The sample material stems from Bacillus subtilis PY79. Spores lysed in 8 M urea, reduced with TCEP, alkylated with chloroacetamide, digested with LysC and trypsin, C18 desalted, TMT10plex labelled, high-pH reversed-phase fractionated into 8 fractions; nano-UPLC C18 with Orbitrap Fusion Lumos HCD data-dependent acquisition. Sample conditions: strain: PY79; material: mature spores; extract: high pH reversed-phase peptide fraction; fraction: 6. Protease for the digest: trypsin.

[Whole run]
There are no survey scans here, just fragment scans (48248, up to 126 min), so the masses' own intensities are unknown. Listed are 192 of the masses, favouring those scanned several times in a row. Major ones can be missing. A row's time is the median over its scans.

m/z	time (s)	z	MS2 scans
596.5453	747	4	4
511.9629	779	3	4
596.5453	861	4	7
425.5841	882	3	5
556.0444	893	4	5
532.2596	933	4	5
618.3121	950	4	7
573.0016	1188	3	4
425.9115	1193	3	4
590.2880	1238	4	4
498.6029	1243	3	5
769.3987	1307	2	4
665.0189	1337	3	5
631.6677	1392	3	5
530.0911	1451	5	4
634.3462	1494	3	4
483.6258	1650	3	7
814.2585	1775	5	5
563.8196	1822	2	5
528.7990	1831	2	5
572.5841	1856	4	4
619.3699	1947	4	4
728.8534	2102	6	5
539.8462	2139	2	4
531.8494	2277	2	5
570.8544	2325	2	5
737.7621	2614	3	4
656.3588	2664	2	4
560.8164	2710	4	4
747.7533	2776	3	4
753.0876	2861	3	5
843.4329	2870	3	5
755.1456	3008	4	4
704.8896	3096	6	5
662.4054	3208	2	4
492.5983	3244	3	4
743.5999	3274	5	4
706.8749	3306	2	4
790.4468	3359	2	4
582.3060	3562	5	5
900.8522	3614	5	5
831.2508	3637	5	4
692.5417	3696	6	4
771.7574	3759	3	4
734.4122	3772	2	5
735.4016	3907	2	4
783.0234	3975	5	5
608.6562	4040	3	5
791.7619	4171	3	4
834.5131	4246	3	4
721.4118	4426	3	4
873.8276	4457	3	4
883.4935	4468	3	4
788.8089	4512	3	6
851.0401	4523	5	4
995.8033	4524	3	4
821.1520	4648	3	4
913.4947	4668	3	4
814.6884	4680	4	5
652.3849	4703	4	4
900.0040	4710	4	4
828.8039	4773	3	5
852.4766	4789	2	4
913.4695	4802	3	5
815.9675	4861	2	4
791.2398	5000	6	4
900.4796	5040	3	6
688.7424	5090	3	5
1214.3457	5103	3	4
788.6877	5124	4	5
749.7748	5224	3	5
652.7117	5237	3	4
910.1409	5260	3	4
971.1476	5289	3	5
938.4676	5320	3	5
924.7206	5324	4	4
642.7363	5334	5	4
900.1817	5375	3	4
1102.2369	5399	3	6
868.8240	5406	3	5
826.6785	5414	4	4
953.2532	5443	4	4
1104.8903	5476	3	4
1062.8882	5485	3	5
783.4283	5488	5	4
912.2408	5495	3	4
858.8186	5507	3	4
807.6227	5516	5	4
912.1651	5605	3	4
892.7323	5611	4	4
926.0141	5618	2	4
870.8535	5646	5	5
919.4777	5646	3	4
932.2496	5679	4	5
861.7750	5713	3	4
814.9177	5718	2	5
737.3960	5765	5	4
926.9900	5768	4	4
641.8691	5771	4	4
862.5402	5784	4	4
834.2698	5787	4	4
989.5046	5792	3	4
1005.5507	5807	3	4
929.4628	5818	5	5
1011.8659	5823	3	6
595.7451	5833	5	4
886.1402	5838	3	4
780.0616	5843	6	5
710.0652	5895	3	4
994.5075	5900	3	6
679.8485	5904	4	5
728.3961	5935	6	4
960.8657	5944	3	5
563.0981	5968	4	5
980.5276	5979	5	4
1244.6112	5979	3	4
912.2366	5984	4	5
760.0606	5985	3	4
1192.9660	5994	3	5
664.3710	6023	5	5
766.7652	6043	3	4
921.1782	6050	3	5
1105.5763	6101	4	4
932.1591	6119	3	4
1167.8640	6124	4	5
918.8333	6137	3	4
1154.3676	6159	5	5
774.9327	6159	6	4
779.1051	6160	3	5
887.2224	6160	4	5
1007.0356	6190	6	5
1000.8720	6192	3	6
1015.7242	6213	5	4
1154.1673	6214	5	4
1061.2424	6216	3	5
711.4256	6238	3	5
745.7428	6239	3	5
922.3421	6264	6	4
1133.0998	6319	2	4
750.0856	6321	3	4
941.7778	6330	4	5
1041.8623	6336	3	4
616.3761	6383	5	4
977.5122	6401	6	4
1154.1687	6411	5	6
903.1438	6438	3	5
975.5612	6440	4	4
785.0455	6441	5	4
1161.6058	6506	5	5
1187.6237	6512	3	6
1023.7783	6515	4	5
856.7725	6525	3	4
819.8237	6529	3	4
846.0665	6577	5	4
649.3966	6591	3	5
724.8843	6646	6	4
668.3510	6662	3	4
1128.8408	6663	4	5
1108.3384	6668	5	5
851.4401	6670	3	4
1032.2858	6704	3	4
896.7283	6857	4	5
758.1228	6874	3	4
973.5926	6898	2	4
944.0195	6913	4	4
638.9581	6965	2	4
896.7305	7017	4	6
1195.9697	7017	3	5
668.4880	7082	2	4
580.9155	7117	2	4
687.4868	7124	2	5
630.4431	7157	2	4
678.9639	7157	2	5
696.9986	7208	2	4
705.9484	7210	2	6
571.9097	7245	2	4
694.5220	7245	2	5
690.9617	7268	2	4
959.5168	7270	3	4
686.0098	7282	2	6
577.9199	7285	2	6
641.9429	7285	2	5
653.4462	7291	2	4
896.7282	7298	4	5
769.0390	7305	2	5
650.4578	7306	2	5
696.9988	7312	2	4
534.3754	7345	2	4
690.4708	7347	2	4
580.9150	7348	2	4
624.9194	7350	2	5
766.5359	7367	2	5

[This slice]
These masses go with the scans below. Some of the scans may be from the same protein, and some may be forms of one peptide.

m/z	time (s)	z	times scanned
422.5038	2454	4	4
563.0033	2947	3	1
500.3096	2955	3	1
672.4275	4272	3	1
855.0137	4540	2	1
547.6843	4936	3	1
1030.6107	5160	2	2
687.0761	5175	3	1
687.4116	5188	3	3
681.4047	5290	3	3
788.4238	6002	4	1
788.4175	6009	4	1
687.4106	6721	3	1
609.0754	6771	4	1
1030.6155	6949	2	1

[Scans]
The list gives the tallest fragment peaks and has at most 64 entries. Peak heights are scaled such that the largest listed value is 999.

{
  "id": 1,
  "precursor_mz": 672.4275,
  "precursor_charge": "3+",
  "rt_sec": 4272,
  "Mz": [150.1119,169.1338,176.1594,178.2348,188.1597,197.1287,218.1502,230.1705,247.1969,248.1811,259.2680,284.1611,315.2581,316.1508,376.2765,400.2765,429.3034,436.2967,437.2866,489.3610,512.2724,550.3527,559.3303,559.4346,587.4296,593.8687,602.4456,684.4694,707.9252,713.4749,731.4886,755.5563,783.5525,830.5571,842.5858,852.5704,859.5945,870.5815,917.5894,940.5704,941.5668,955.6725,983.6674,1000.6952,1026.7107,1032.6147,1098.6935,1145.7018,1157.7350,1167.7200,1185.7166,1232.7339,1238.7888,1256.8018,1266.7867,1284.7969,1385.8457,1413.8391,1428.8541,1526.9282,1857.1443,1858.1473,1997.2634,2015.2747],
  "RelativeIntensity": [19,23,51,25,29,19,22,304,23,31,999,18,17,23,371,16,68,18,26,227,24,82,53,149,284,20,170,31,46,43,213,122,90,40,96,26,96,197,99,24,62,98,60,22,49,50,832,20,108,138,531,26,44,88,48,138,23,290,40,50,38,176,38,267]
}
Matches:
1. [TMT6plex]-K[TMT6plex]PVSLDSVELIK[TMT6plex] (99%)
Protein: General stress protein Ctc (ctc, P14194)
Fragment annotation:
int(PV-CO)	169.1338
int(PV)	197.1287
tag ion	230.1705
int(PVS)	284.1611
int(SLD)	316.1508
y1	376.2765
y2	489.3610
int(PVSLD)	512.2724
a1	559.4346
b1	587.4296
y3	602.4456
y4-H2O	713.4749
y4	731.4886
a3	755.5563
b3	783.5525
y5	830.5571
a4	842.5858
b4-H2O	852.5704
b4	870.5815
y6	917.5894
a5	955.6725
b5	983.6674
y7	1032.6147
b6	1098.6935
y8	1145.7018
a7	1157.7350
b7-H2O	1167.7200
b7	1185.7166
y9	1232.7339
a8	1256.8018
b8-H2O	1266.7867
b8	1284.7969
a9	1385.8457
b9	1413.8391
y11	1428.8541
b10	1526.9282
parent	2015.2747

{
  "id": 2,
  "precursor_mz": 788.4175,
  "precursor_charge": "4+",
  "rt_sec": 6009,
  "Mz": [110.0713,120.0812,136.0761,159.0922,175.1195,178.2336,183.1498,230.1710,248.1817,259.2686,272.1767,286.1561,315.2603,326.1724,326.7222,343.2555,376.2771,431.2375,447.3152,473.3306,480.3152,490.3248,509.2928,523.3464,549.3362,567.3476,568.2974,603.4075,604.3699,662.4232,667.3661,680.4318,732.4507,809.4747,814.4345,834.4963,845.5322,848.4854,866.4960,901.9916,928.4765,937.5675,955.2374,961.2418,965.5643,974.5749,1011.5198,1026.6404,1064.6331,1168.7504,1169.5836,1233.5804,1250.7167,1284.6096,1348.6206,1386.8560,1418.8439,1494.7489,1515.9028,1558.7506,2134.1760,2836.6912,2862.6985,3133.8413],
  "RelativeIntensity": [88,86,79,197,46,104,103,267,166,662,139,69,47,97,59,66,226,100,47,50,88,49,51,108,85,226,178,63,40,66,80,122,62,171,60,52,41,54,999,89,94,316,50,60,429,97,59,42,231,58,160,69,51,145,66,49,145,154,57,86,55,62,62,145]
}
Matches:
1. [TMT6plex]-IHSLEGVVWIIDPIDGTM[Oxidation]NFVHQQR via the M+1 peak (99%)
Protein: Inositol-1-monophosphatase (suhB, Q45499)
Fragment annotation:
immonium H	110.0713
immonium F	120.0812
immonium W	159.0922
y1	175.1195
tag ion	230.1710
int(VW)	286.1561
a1	315.2603
int(IDP)	326.1724
b1	343.2555
y3	431.2375
b2	480.3152
b3-H2O	549.3362
b3	567.3476
y4	568.2974
b4-H2O	662.4232
y5	667.3661
b4	680.4318
b5	809.4747
y6	814.4345
b6-H2O	848.4854
b6	866.4960
y7	928.4765
a7	937.5675
b7	965.5643
y8-CH4SO	1011.5198
b8	1064.6331
y10-CH4SO	1169.5836
y10	1233.5804
b9	1250.7167
y11-CH4SO	1284.6096
y11	1348.6206
y13-CH4SO	1494.7489
y13	1558.7506

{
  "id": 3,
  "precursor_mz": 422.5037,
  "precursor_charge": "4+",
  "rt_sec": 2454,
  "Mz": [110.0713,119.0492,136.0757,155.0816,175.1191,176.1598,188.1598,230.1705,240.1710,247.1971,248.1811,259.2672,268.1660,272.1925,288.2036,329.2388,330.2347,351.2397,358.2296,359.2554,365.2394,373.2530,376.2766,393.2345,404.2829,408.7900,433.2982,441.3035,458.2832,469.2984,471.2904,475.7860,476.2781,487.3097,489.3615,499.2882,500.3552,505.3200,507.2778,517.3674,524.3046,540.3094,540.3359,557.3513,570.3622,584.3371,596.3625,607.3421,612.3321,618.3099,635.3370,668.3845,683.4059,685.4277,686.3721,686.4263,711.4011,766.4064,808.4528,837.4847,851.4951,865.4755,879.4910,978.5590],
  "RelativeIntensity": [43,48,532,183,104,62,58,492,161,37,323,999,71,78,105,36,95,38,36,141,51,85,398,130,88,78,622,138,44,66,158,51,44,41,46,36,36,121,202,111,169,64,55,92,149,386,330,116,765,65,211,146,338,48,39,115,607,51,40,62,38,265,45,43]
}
Matches:
1. [TMT6plex]-TSGHVPGIIYGK[TMT6plex] (99%)
Protein: General stress protein Ctc (ctc, P14194)
Fragment annotation:
immonium H	110.0713
immonium Y	136.0757
tag ion	230.1705
int(PGI)	268.1660
y1	376.2766
y2	433.2982
a4	584.3371
y3	596.3625
b4	612.3321
a5	683.4059
b5	711.4011
b6	808.4528
a7	837.4847
b7	865.4755
b8	978.5590

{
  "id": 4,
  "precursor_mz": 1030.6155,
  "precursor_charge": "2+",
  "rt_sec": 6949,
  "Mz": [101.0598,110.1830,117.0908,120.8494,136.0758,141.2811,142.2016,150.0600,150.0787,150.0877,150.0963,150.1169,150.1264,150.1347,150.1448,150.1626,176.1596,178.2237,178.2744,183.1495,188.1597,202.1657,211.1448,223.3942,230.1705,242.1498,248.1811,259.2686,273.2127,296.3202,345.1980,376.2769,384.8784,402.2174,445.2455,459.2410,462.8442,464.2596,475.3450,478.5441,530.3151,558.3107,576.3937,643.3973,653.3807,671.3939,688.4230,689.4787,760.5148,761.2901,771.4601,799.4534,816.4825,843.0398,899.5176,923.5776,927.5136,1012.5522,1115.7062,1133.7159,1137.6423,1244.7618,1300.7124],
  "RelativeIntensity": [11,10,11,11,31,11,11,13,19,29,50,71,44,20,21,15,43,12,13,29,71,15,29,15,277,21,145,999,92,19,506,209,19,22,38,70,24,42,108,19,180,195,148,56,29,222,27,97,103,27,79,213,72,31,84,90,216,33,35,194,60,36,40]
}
Matches:
1. [TMT6plex]-N[Deamidated]GGVLQQPLYALTVK[TMT6plex] (99%)
Protein: General stress protein Ctc (ctc, P14194)
Fragment annotation:
immonium Y	136.0758
int(PL-CO)	183.1495
int(PL)	211.1448
tag ion	230.1705
int(LQ)	242.1498
b1	345.1980
y1	376.2769
b2	402.2174
int(PLYA)	445.2455
b3	459.2410
y2	475.3450
a4	530.3151
b4	558.3107
y3	576.3937
a5	643.3973
b5-H2O	653.3807
b5	671.3939
y4	689.4787
y5	760.5148
a6	771.4601
b6	799.4534
a7	899.5176
y6	923.5776
b7	927.5136
y8-H2O	1115.7062
y8	1133.7159
b9	1137.6423
b10	1300.7124

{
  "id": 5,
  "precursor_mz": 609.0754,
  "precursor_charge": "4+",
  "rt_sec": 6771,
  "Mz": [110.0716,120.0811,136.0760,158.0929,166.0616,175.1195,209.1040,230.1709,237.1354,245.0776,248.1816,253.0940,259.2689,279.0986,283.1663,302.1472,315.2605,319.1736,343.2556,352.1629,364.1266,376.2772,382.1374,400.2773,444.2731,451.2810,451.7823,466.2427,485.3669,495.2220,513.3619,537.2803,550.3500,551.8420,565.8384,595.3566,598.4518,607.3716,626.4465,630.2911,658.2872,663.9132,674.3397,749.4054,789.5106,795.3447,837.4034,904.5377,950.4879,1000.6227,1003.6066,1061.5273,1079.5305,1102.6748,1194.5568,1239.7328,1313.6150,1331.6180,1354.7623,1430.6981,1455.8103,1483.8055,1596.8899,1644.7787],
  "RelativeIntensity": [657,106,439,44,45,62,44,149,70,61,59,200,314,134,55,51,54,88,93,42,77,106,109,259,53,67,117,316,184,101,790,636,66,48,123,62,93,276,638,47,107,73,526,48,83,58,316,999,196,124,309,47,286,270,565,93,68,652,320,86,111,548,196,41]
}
Matches:
1. [TMT6plex]-IGLIYDVVHDELYHAFSGR (99%)
Protein: Inositol-1-monophosphatase (suhB, Q45499)
Fragment annotation:
immonium H	110.0716
immonium F	120.0811
immonium Y	136.0760
y1-NH3	158.0929
y1	175.1195
int(HA)	209.1040
tag ion	230.1709
int(VH)	237.1354
int(DE)	245.0776
int(HD)	253.0940
int(YD)	279.0986
y3-NH3	302.1472
a1	315.2605
y3	319.1736
b1	343.2556
int(VHD)	352.1629
int(HDE-H2O)	364.1266
int(HDE)	382.1374
b2	400.2773
y4	466.2427
a3	485.3669
int(HDEL)	495.2220
b3	513.3619
y5	537.2803
a4	598.4518
b4	626.4465
y6	674.3397
b5	789.5106
y7	837.4034
b6	904.5377
y8	950.4879
b7	1003.6066
y9-H2O	1061.5273
y9	1079.5305
b8	1102.6748
y10	1194.5568
b9	1239.7328
y11-H2O	1313.6150
y11	1331.6180
b10	1354.7623
y12	1430.6981
a11	1455.8103
b11	1483.8055
b12	1596.8899
y14	1644.7787

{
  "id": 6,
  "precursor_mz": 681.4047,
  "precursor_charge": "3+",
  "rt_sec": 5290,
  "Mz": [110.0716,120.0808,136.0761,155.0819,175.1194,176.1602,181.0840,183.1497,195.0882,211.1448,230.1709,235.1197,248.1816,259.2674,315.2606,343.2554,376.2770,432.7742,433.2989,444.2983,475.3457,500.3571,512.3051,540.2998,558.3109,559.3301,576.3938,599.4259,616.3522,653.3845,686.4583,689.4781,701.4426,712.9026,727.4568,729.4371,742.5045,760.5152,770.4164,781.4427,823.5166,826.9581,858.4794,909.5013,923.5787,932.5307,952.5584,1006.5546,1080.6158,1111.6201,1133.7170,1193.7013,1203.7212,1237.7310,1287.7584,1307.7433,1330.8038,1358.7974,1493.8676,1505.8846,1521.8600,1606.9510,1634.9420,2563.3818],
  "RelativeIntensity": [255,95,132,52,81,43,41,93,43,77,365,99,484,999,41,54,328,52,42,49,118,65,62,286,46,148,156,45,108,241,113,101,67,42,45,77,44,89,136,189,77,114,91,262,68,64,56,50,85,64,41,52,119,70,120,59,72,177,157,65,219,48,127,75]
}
Relative to scan 4, the neutral mass is about 18.02 Da lighter. Recurring here: that scan's y1, y2, y3, y4, y5, y6 and y8. Shifted by that mass: that scan's b4 to 540.2998, b5 to 653.3845, b6 to 781.4427, b7 to 909.5013.
Matches:
1. [TMT6plex]-N[Ammonia-loss]GGVLQQPLYALTVK[TMT6plex] (70%)
Protein: General stress protein Ctc (ctc, P14194), if the peptide is right
Fragment annotation:
immonium Y	136.0761
tag ion	230.1709
y1	376.2770
y2	475.3457
a4	512.3051
b4	540.2998
y3	576.3938
b5	653.3845
y4	689.4781
y5-H2O	742.5045
y5	760.5152
b6	781.4427
b7	909.5013
y6	923.5787
b8	1006.5546
y8	1133.7170

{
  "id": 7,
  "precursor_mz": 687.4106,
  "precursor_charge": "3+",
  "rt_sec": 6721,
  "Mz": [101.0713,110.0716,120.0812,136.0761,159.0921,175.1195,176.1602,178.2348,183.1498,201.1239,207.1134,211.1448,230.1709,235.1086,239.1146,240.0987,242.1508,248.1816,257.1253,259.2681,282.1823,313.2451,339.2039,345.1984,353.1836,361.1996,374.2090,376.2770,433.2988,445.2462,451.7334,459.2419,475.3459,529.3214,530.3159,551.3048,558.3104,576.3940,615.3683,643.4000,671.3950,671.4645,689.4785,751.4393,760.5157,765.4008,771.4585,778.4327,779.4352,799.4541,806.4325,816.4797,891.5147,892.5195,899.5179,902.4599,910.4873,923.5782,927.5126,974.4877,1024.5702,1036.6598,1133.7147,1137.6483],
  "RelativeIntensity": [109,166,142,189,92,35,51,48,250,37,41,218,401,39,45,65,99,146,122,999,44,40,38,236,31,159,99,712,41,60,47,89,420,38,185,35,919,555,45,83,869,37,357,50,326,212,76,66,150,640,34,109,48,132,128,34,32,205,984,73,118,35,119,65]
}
Same neutral mass as scan 4, at another charge, but 4 min earlier. The peaks in common include that scan's b9, y1, y2, y3, y4, y5, y6 and y8.
Matches:
1. [TMT6plex]-N[Deamidated]GGVLQQPLYALTVK[TMT6plex] (99%)
Protein: General stress protein Ctc (ctc, P14194)
Fragment annotation:
immonium Q	101.0713
immonium Y	136.0761
int(PL-CO)	183.1498
int(TV)	201.1239
int(YA-CO)	207.1134
int(PL)	211.1448
tag ion	230.1709
int(YA)	235.1086
int(LQ)	242.1508
int(QQ)	257.1253
int(QPL)	339.2039
b1	345.1984
int(PLY)	374.2090
y1	376.2770
int(PLYA)	445.2462
b3	459.2419
y2	475.3459
a4	530.3159
b4	558.3104
y3	576.3940
a5	643.4000
b5	671.3950
y4-H2O	671.4645
y4	689.4785
y5	760.5157
a6	771.4585
b6	799.4541
a7	899.5179
b7-NH3	910.4873
y6	923.5782
b7	927.5126
b8	1024.5702
y7	1036.6598
y8	1133.7147
b9	1137.6483

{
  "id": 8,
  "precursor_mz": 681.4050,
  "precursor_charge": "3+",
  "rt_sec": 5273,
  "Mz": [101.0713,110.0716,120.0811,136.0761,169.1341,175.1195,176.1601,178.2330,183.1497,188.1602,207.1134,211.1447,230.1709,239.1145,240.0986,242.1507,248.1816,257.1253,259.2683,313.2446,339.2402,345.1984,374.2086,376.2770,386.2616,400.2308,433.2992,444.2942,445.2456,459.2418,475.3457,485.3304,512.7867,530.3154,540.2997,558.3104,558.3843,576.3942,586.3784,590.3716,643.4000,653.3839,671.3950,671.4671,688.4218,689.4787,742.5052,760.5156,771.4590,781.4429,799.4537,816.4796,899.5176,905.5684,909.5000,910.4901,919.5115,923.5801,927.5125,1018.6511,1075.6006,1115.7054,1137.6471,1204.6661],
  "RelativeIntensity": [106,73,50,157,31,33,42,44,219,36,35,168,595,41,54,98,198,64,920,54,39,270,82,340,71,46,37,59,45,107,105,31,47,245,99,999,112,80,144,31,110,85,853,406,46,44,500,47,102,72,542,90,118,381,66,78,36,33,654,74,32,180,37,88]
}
Against scan 7, this peptide measures about 18.02 Da lighter. The peaks in common include that scan's y1, y2, y3, y4, y5 and y6. Moved by the same mass: scan 7's b4 to 540.2997, b5 to 653.3839, b6 to 781.4429, b7 to 909.5000.
Matches:
1. [TMT6plex]-N[Ammonia-loss]GGVLQQPLYALTVK[TMT6plex] (65%)
Protein: General stress protein Ctc (ctc, P14194), if the peptide is right
Fragment annotation:
immonium Q	101.0713
immonium Y	136.0761
tag ion	230.1709
int(PLY)	374.2086
y1	376.2770
int(PLYA)	445.2456
y2	475.3457
b4	540.2997
y3-H2O	558.3843
y3	576.3942
b5	653.3839
y4-H2O	671.4671
y4	689.4787
y5-H2O	742.5052
y5	760.5156
b6	781.4429
y6-H2O	905.5684
b7	909.5000
y6	923.5801
y7-H2O	1018.6511
y8-H2O	1115.7054

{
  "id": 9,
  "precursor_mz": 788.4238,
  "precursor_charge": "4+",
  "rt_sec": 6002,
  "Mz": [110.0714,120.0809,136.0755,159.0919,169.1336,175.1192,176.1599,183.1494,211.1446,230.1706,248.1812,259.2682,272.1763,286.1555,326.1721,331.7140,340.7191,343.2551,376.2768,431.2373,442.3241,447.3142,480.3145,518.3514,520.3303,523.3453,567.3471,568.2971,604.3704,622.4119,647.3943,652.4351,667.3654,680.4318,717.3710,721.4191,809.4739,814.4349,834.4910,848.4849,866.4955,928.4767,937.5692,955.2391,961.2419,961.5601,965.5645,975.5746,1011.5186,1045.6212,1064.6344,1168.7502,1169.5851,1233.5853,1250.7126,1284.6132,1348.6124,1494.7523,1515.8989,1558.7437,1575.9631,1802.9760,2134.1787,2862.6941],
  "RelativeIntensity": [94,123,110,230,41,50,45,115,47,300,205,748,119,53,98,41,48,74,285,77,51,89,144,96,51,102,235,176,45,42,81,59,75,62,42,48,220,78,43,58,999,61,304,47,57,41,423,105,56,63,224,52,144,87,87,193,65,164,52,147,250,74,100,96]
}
Matches:
1. [TMT6plex]-IHSLEGVVWIIDPIDGTM[Oxidation]NFVHQQR via the M+1 peak (90%)
Protein: Inositol-1-monophosphatase (suhB, Q45499)
Fragment annotation:
immonium H	110.0714
immonium F	120.0809
immonium W	159.0919
y1	175.1192
int(PI-CO)	183.1494
int(PI)	211.1446
tag ion	230.1706
y2-NH3	286.1555
int(IDP)	326.1721
b4-H2O(2+)	331.7140
b4(2+)	340.7191
b1	343.2551
y3	431.2373
b2	480.3145
b3	567.3471
y4	568.2971
a4	652.4351
y5	667.3654
b4	680.4318
b5	809.4739
y6	814.4349
b6-H2O	848.4849
b6	866.4955
y7	928.4767
a7	937.5692
b7	965.5645
y8-CH4SO	1011.5186
b8	1064.6344
y10-CH4SO	1169.5851
y10	1233.5853
b9	1250.7126
y11-CH4SO	1284.6132
y11	1348.6124
y13-CH4SO	1494.7523
y13	1558.7437

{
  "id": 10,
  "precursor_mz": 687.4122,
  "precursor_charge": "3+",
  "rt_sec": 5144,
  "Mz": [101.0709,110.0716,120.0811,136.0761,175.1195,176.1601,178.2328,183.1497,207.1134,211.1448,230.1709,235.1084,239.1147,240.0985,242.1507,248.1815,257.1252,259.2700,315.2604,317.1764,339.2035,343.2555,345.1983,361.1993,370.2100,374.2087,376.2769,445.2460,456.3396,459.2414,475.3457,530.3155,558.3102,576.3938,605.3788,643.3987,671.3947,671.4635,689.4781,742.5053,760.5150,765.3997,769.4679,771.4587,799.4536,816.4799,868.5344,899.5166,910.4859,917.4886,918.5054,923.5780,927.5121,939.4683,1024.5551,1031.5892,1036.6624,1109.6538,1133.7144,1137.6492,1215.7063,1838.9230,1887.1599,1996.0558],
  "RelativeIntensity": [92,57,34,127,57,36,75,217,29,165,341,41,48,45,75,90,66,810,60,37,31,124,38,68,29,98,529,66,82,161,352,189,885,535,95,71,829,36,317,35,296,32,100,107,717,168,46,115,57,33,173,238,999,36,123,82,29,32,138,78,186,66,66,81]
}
Same neutral mass as scan 4, in a different charge state, but 30 min earlier. The peaks in common include that scan's b9, y1, y2, y3, y4, y5, y6 and y8.
Matches:
1. [TMT6plex]-N[Deamidated]GGVLQQPLYALTVK[TMT6plex] (99%)
Protein: General stress protein Ctc (ctc, P14194)
Fragment annotation:
immonium Q	101.0709
immonium Y	136.0761
int(PL-CO)	183.1497
int(YA-CO)	207.1134
int(PL)	211.1448
tag ion	230.1709
int(YA)	235.1084
int(LQ)	242.1507
int(QQ)	257.1252
int(QPL)	339.2035
b1	345.1983
int(LQQ)	370.2100
int(PLY)	374.2087
y1	376.2769
int(PLYA)	445.2460
b3	459.2414
y2	475.3457
a4	530.3155
b4	558.3102
y3	576.3938
a5	643.3987
b5	671.3947
y4-H2O	671.4635
y4	689.4781
y5-H2O	742.5053
y5	760.5150
a6	771.4587
b6	799.4536
a7	899.5166
b7-NH3	910.4859
y6	923.5780
b7	927.5121
y7	1036.6624
a9	1109.6538
y8	1133.7144
b9	1137.6492

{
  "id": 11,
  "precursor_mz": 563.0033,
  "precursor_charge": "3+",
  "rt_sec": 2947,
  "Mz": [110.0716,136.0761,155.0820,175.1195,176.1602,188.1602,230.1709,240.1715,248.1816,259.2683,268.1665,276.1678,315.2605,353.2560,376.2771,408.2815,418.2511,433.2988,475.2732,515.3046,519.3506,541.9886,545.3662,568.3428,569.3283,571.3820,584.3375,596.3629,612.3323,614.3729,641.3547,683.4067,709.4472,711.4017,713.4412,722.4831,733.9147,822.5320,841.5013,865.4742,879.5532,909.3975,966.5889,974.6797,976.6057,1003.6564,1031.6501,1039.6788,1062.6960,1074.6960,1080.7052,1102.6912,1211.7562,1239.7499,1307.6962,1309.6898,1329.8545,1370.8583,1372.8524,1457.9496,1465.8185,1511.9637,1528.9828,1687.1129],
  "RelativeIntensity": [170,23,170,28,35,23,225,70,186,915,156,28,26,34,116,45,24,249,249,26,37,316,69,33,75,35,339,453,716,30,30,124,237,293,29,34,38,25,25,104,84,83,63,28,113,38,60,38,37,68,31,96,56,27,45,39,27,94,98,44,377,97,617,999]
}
Same neutral mass as scan 3, in a different charge state, but 8 min later. Recurring here: that scan's b4, b5, b7, y1, y2 and y3.
Matches:
1. [TMT6plex]-TSGHVPGIIYGK[TMT6plex] (99%)
Protein: General stress protein Ctc (ctc, P14194)
Fragment annotation:
immonium H	110.0716
immonium Y	136.0761
tag ion	230.1709
int(PGI)	268.1665
y1	376.2771
b2	418.2511
y2	433.2988
b3	475.2732
a4	584.3375
y3	596.3629
b4	612.3323
a5	683.4067
y4	709.4472
b5	711.4017
y5	822.5320
b7	865.4742
y6	879.5532
y7	976.6057

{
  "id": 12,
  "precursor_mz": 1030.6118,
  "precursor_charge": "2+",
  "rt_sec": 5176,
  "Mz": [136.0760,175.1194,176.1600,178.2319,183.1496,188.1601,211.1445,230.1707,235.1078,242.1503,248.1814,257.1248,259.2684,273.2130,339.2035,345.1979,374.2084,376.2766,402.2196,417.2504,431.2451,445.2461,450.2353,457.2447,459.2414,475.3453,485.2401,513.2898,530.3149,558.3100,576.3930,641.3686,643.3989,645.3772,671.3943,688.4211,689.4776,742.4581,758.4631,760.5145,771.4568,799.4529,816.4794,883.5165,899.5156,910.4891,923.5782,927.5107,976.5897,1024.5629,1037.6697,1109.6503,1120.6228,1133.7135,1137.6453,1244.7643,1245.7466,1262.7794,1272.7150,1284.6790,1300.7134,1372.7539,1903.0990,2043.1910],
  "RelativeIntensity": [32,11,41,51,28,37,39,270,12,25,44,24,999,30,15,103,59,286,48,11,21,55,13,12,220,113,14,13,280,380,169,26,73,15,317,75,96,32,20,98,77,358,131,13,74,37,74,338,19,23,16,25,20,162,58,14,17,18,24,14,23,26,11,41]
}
The same neutral mass as scan 7, at another charge, but 26 min earlier. The peaks in common include scan 7's b9, y1, y2, y3, y4, y5, y6 and y8.
Matches:
1. [TMT6plex]-N[Deamidated]GGVLQQPLYALTVK[TMT6plex] (99%)
Protein: General stress protein Ctc (ctc, P14194)
Fragment annotation:
immonium Y	136.0760
int(PL-CO)	183.1496
int(PL)	211.1445
tag ion	230.1707
int(YA)	235.1078
int(LQ)	242.1503
int(QQ)	257.1248
int(QPL)	339.2035
b1	345.1979
int(PLY)	374.2084
y1	376.2766
b2	402.2196
a3	431.2451
int(PLYA)	445.2461
b3	459.2414
y2	475.3453
a4	530.3149
b4	558.3100
y3	576.3930
a5	643.3989
b5	671.3943
y4	689.4776
y5	760.5145
a6	771.4568
b6	799.4529
a7	899.5156
b7-NH3	910.4891
y6	923.5782
b7	927.5107
b8	1024.5629
a9	1109.6503
b9-NH3	1120.6228
y8	1133.7135
b9	1137.6453
a10	1272.7150
b10	1300.7134

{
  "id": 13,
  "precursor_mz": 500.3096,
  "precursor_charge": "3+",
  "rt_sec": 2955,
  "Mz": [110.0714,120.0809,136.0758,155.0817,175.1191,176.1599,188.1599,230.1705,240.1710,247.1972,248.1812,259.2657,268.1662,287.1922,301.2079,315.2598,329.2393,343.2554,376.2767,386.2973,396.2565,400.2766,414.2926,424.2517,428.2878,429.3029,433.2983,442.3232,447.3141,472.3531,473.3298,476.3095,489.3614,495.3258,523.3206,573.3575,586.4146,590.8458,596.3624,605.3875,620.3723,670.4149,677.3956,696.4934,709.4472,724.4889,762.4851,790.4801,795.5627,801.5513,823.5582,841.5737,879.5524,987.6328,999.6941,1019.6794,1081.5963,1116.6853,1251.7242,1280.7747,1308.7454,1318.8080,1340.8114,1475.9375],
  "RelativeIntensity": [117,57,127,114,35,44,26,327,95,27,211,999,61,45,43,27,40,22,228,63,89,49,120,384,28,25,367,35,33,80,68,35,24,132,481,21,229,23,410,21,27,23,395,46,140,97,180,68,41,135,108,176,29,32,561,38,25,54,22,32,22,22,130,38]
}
Compared with scan 3, this peptide measures about 188.08 Da lighter. Shared peaks include scan 3's y1, y2 and y3. Moved by the same mass: that scan's b4 to 424.2517 (b2 here), b5 to 523.3206 (b3 here), b6 to 620.3723 (b4 here), b7 to 677.3956 (b5 here), b8 to 790.4801 (b6 here).
Matches:
1. [TMT6plex]-GHVPGIIYGK[TMT6plex] (99%)
Protein: General stress protein Ctc (ctc, P14194)
Fragment annotation:
immonium H	110.0714
immonium Y	136.0758
tag ion	230.1705
int(PGI)	268.1662
b1	287.1922
y1	376.2767
a2	396.2565
b2	424.2517
y2	433.2983
a3	495.3258
b3	523.3206
y3	596.3624
b4	620.3723
b5	677.3956
y4	709.4472
a6	762.4851
b6	790.4801
y6	879.5524

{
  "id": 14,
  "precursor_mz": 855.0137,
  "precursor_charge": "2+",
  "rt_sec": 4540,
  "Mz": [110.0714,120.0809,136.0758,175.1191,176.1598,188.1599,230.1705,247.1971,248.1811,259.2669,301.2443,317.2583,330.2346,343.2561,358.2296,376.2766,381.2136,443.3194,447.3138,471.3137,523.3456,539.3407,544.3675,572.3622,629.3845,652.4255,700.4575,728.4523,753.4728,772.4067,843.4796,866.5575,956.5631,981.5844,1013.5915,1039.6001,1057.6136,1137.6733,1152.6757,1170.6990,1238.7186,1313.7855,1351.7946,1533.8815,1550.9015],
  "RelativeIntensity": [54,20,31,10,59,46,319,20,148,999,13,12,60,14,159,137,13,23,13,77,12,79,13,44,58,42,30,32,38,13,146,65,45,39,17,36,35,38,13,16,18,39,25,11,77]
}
Matches:
1. [TMT6plex]-QLTGVDLTLYK[TMT6plex] (99%)
Protein: protein-glutamate O-methyltransferase (cheR, A3F3H3)
Fragment annotation:
immonium Y	136.0758
tag ion	230.1705
a1	330.2346
b1	358.2296
y1	376.2766
a2	443.3194
b2	471.3137
y2	539.3407
a3	544.3675
b3	572.3622
b4	629.3845
y3	652.4255
a5	700.4575
b5	728.4523
y4	753.4728
b6	843.4796
y5	866.5575
b7	956.5631
y6	981.5844
b8-H2O	1039.6001
b8	1057.6136
y8	1137.6733
b9-H2O	1152.6757
b9	1170.6990
y9	1238.7186

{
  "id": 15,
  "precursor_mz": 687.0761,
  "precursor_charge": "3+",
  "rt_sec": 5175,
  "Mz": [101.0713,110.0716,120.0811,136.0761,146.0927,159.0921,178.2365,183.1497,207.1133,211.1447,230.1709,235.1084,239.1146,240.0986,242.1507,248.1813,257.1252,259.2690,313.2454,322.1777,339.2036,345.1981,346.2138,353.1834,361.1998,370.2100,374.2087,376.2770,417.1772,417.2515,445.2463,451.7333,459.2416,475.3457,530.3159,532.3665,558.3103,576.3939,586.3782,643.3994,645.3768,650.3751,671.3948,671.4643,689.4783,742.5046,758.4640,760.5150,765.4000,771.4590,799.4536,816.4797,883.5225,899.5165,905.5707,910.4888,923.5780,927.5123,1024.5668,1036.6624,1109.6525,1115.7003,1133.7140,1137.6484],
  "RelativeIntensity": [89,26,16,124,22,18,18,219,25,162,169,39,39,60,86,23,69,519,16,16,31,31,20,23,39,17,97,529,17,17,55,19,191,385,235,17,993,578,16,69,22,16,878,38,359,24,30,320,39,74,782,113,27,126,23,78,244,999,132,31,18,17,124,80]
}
Against scan 12, the neutral mass is about 1.00 Da lighter. Shared peaks include that scan's y1, y2, y3, y4, y5, y6 and y8.
Matches:
1. [TMT6plex]-NGGVLQQPLYALTVK[TMT6plex] (90%)
Protein: General stress protein Ctc (ctc, P14194)
Fragment annotation:
immonium Q	101.0713
immonium Y	136.0761
tag ion	230.1709
int(QPL)	339.2036
int(LQQ)	370.2100
int(PLY)	374.2087
y1	376.2770
int(PLYA)	445.2463
y2	475.3457
y3	576.3939
y4-H2O	671.4643
y4	689.4783
y5-H2O	742.5046
y5	760.5150
y6-H2O	905.5707
y6	923.5780
y7	1036.6624
y8-H2O	1115.7003
y8	1133.7140

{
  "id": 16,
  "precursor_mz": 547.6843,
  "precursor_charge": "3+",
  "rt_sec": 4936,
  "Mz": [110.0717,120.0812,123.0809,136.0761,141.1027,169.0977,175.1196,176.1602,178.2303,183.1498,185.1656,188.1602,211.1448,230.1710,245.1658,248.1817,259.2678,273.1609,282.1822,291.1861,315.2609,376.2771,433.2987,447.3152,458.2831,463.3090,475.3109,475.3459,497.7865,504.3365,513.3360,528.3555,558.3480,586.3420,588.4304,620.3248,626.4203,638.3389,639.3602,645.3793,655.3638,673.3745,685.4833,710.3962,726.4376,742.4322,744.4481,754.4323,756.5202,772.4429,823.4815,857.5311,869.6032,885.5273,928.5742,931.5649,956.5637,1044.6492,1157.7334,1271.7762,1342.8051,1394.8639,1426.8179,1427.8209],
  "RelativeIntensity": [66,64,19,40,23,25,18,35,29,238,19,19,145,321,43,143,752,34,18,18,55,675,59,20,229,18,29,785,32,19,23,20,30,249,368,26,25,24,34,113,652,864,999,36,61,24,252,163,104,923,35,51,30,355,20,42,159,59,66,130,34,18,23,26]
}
Matches:
1. [TMT6plex]-IDQSVLAPLVK[TMT6plex] (99%)
Protein: Inositol-1-monophosphatase (suhB, Q45499)
Fragment annotation:
int(AP-CO)	141.1027
int(AP)	169.0977
int(PL-CO)	183.1498
int(PL)	211.1448
tag ion	230.1710
int(LAP)	282.1822
a1	315.2609
y1	376.2771
b2	458.2831
y2	475.3459
y8(2+)	528.3555
a3	558.3480
b3	586.3420
y3	588.4304
a4	645.3793
b4-H2O	655.3638
b4	673.3745
y4	685.4833
a5	744.4481
b5-H2O	754.4323
y5	756.5202
b5	772.4429
a6	857.5311
y6	869.6032
b6	885.5273
a7	928.5742
b7	956.5637

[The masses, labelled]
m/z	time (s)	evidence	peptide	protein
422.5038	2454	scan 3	[TMT6plex]-TSGHVPGIIYGK[TMT6plex]	ctc
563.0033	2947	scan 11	[TMT6plex]-TSGHVPGIIYGK[TMT6plex]	ctc
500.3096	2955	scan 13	[TMT6plex]-GHVPGIIYGK[TMT6plex]	ctc
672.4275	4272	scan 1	[TMT6plex]-K[TMT6plex]PVSLDSVELIK[TMT6plex]	ctc
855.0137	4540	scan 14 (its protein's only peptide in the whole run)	[TMT6plex]-QLTGVDLTLYK[TMT6plex]	cheR (rests on one peptide)
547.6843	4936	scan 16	[TMT6plex]-IDQSVLAPLVK[TMT6plex]	suhB
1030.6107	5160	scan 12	[TMT6plex]-N[Deamidated]GGVLQQPLYALTVK[TMT6plex]	ctc
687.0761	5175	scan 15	[TMT6plex]-NGGVLQQPLYALTVK[TMT6plex]	ctc
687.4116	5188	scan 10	[TMT6plex]-N[Deamidated]GGVLQQPLYALTVK[TMT6plex]	ctc
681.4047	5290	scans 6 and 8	[TMT6plex]-N[Ammonia-loss]GGVLQQPLYALTVK[TMT6plex] (uncertain)	ctc, if the peptide is right
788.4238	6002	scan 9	[TMT6plex]-IHSLEGVVWIIDPIDGTM[Oxidation]NFVHQQR via the M+1 peak	suhB
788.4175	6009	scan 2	[TMT6plex]-IHSLEGVVWIIDPIDGTM[Oxidation]NFVHQQR via the M+1 peak	suhB
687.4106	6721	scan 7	[TMT6plex]-N[Deamidated]GGVLQQPLYALTVK[TMT6plex]	ctc
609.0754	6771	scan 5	[TMT6plex]-IGLIYDVVHDELYHAFSGR	suhB
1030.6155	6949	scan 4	[TMT6plex]-N[Deamidated]GGVLQQPLYALTVK[TMT6plex]	ctc

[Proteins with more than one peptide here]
- Scans 1, 3, 4, 7, 10, 11, 12, 13 and 15: 4 peptides of General stress protein Ctc (ctc, P14194). These scans cover residues 22-33, 38-49 and 116-130 of its 204 residues. Scans 6 and 8 may belong here too.
- Scans 2, 5, 9 and 16: 3 peptides of Inositol-1-monophosphatase (suhB, Q45499). These scans cover residues 76-100, 116-134 and 169-179 of its 265 residues.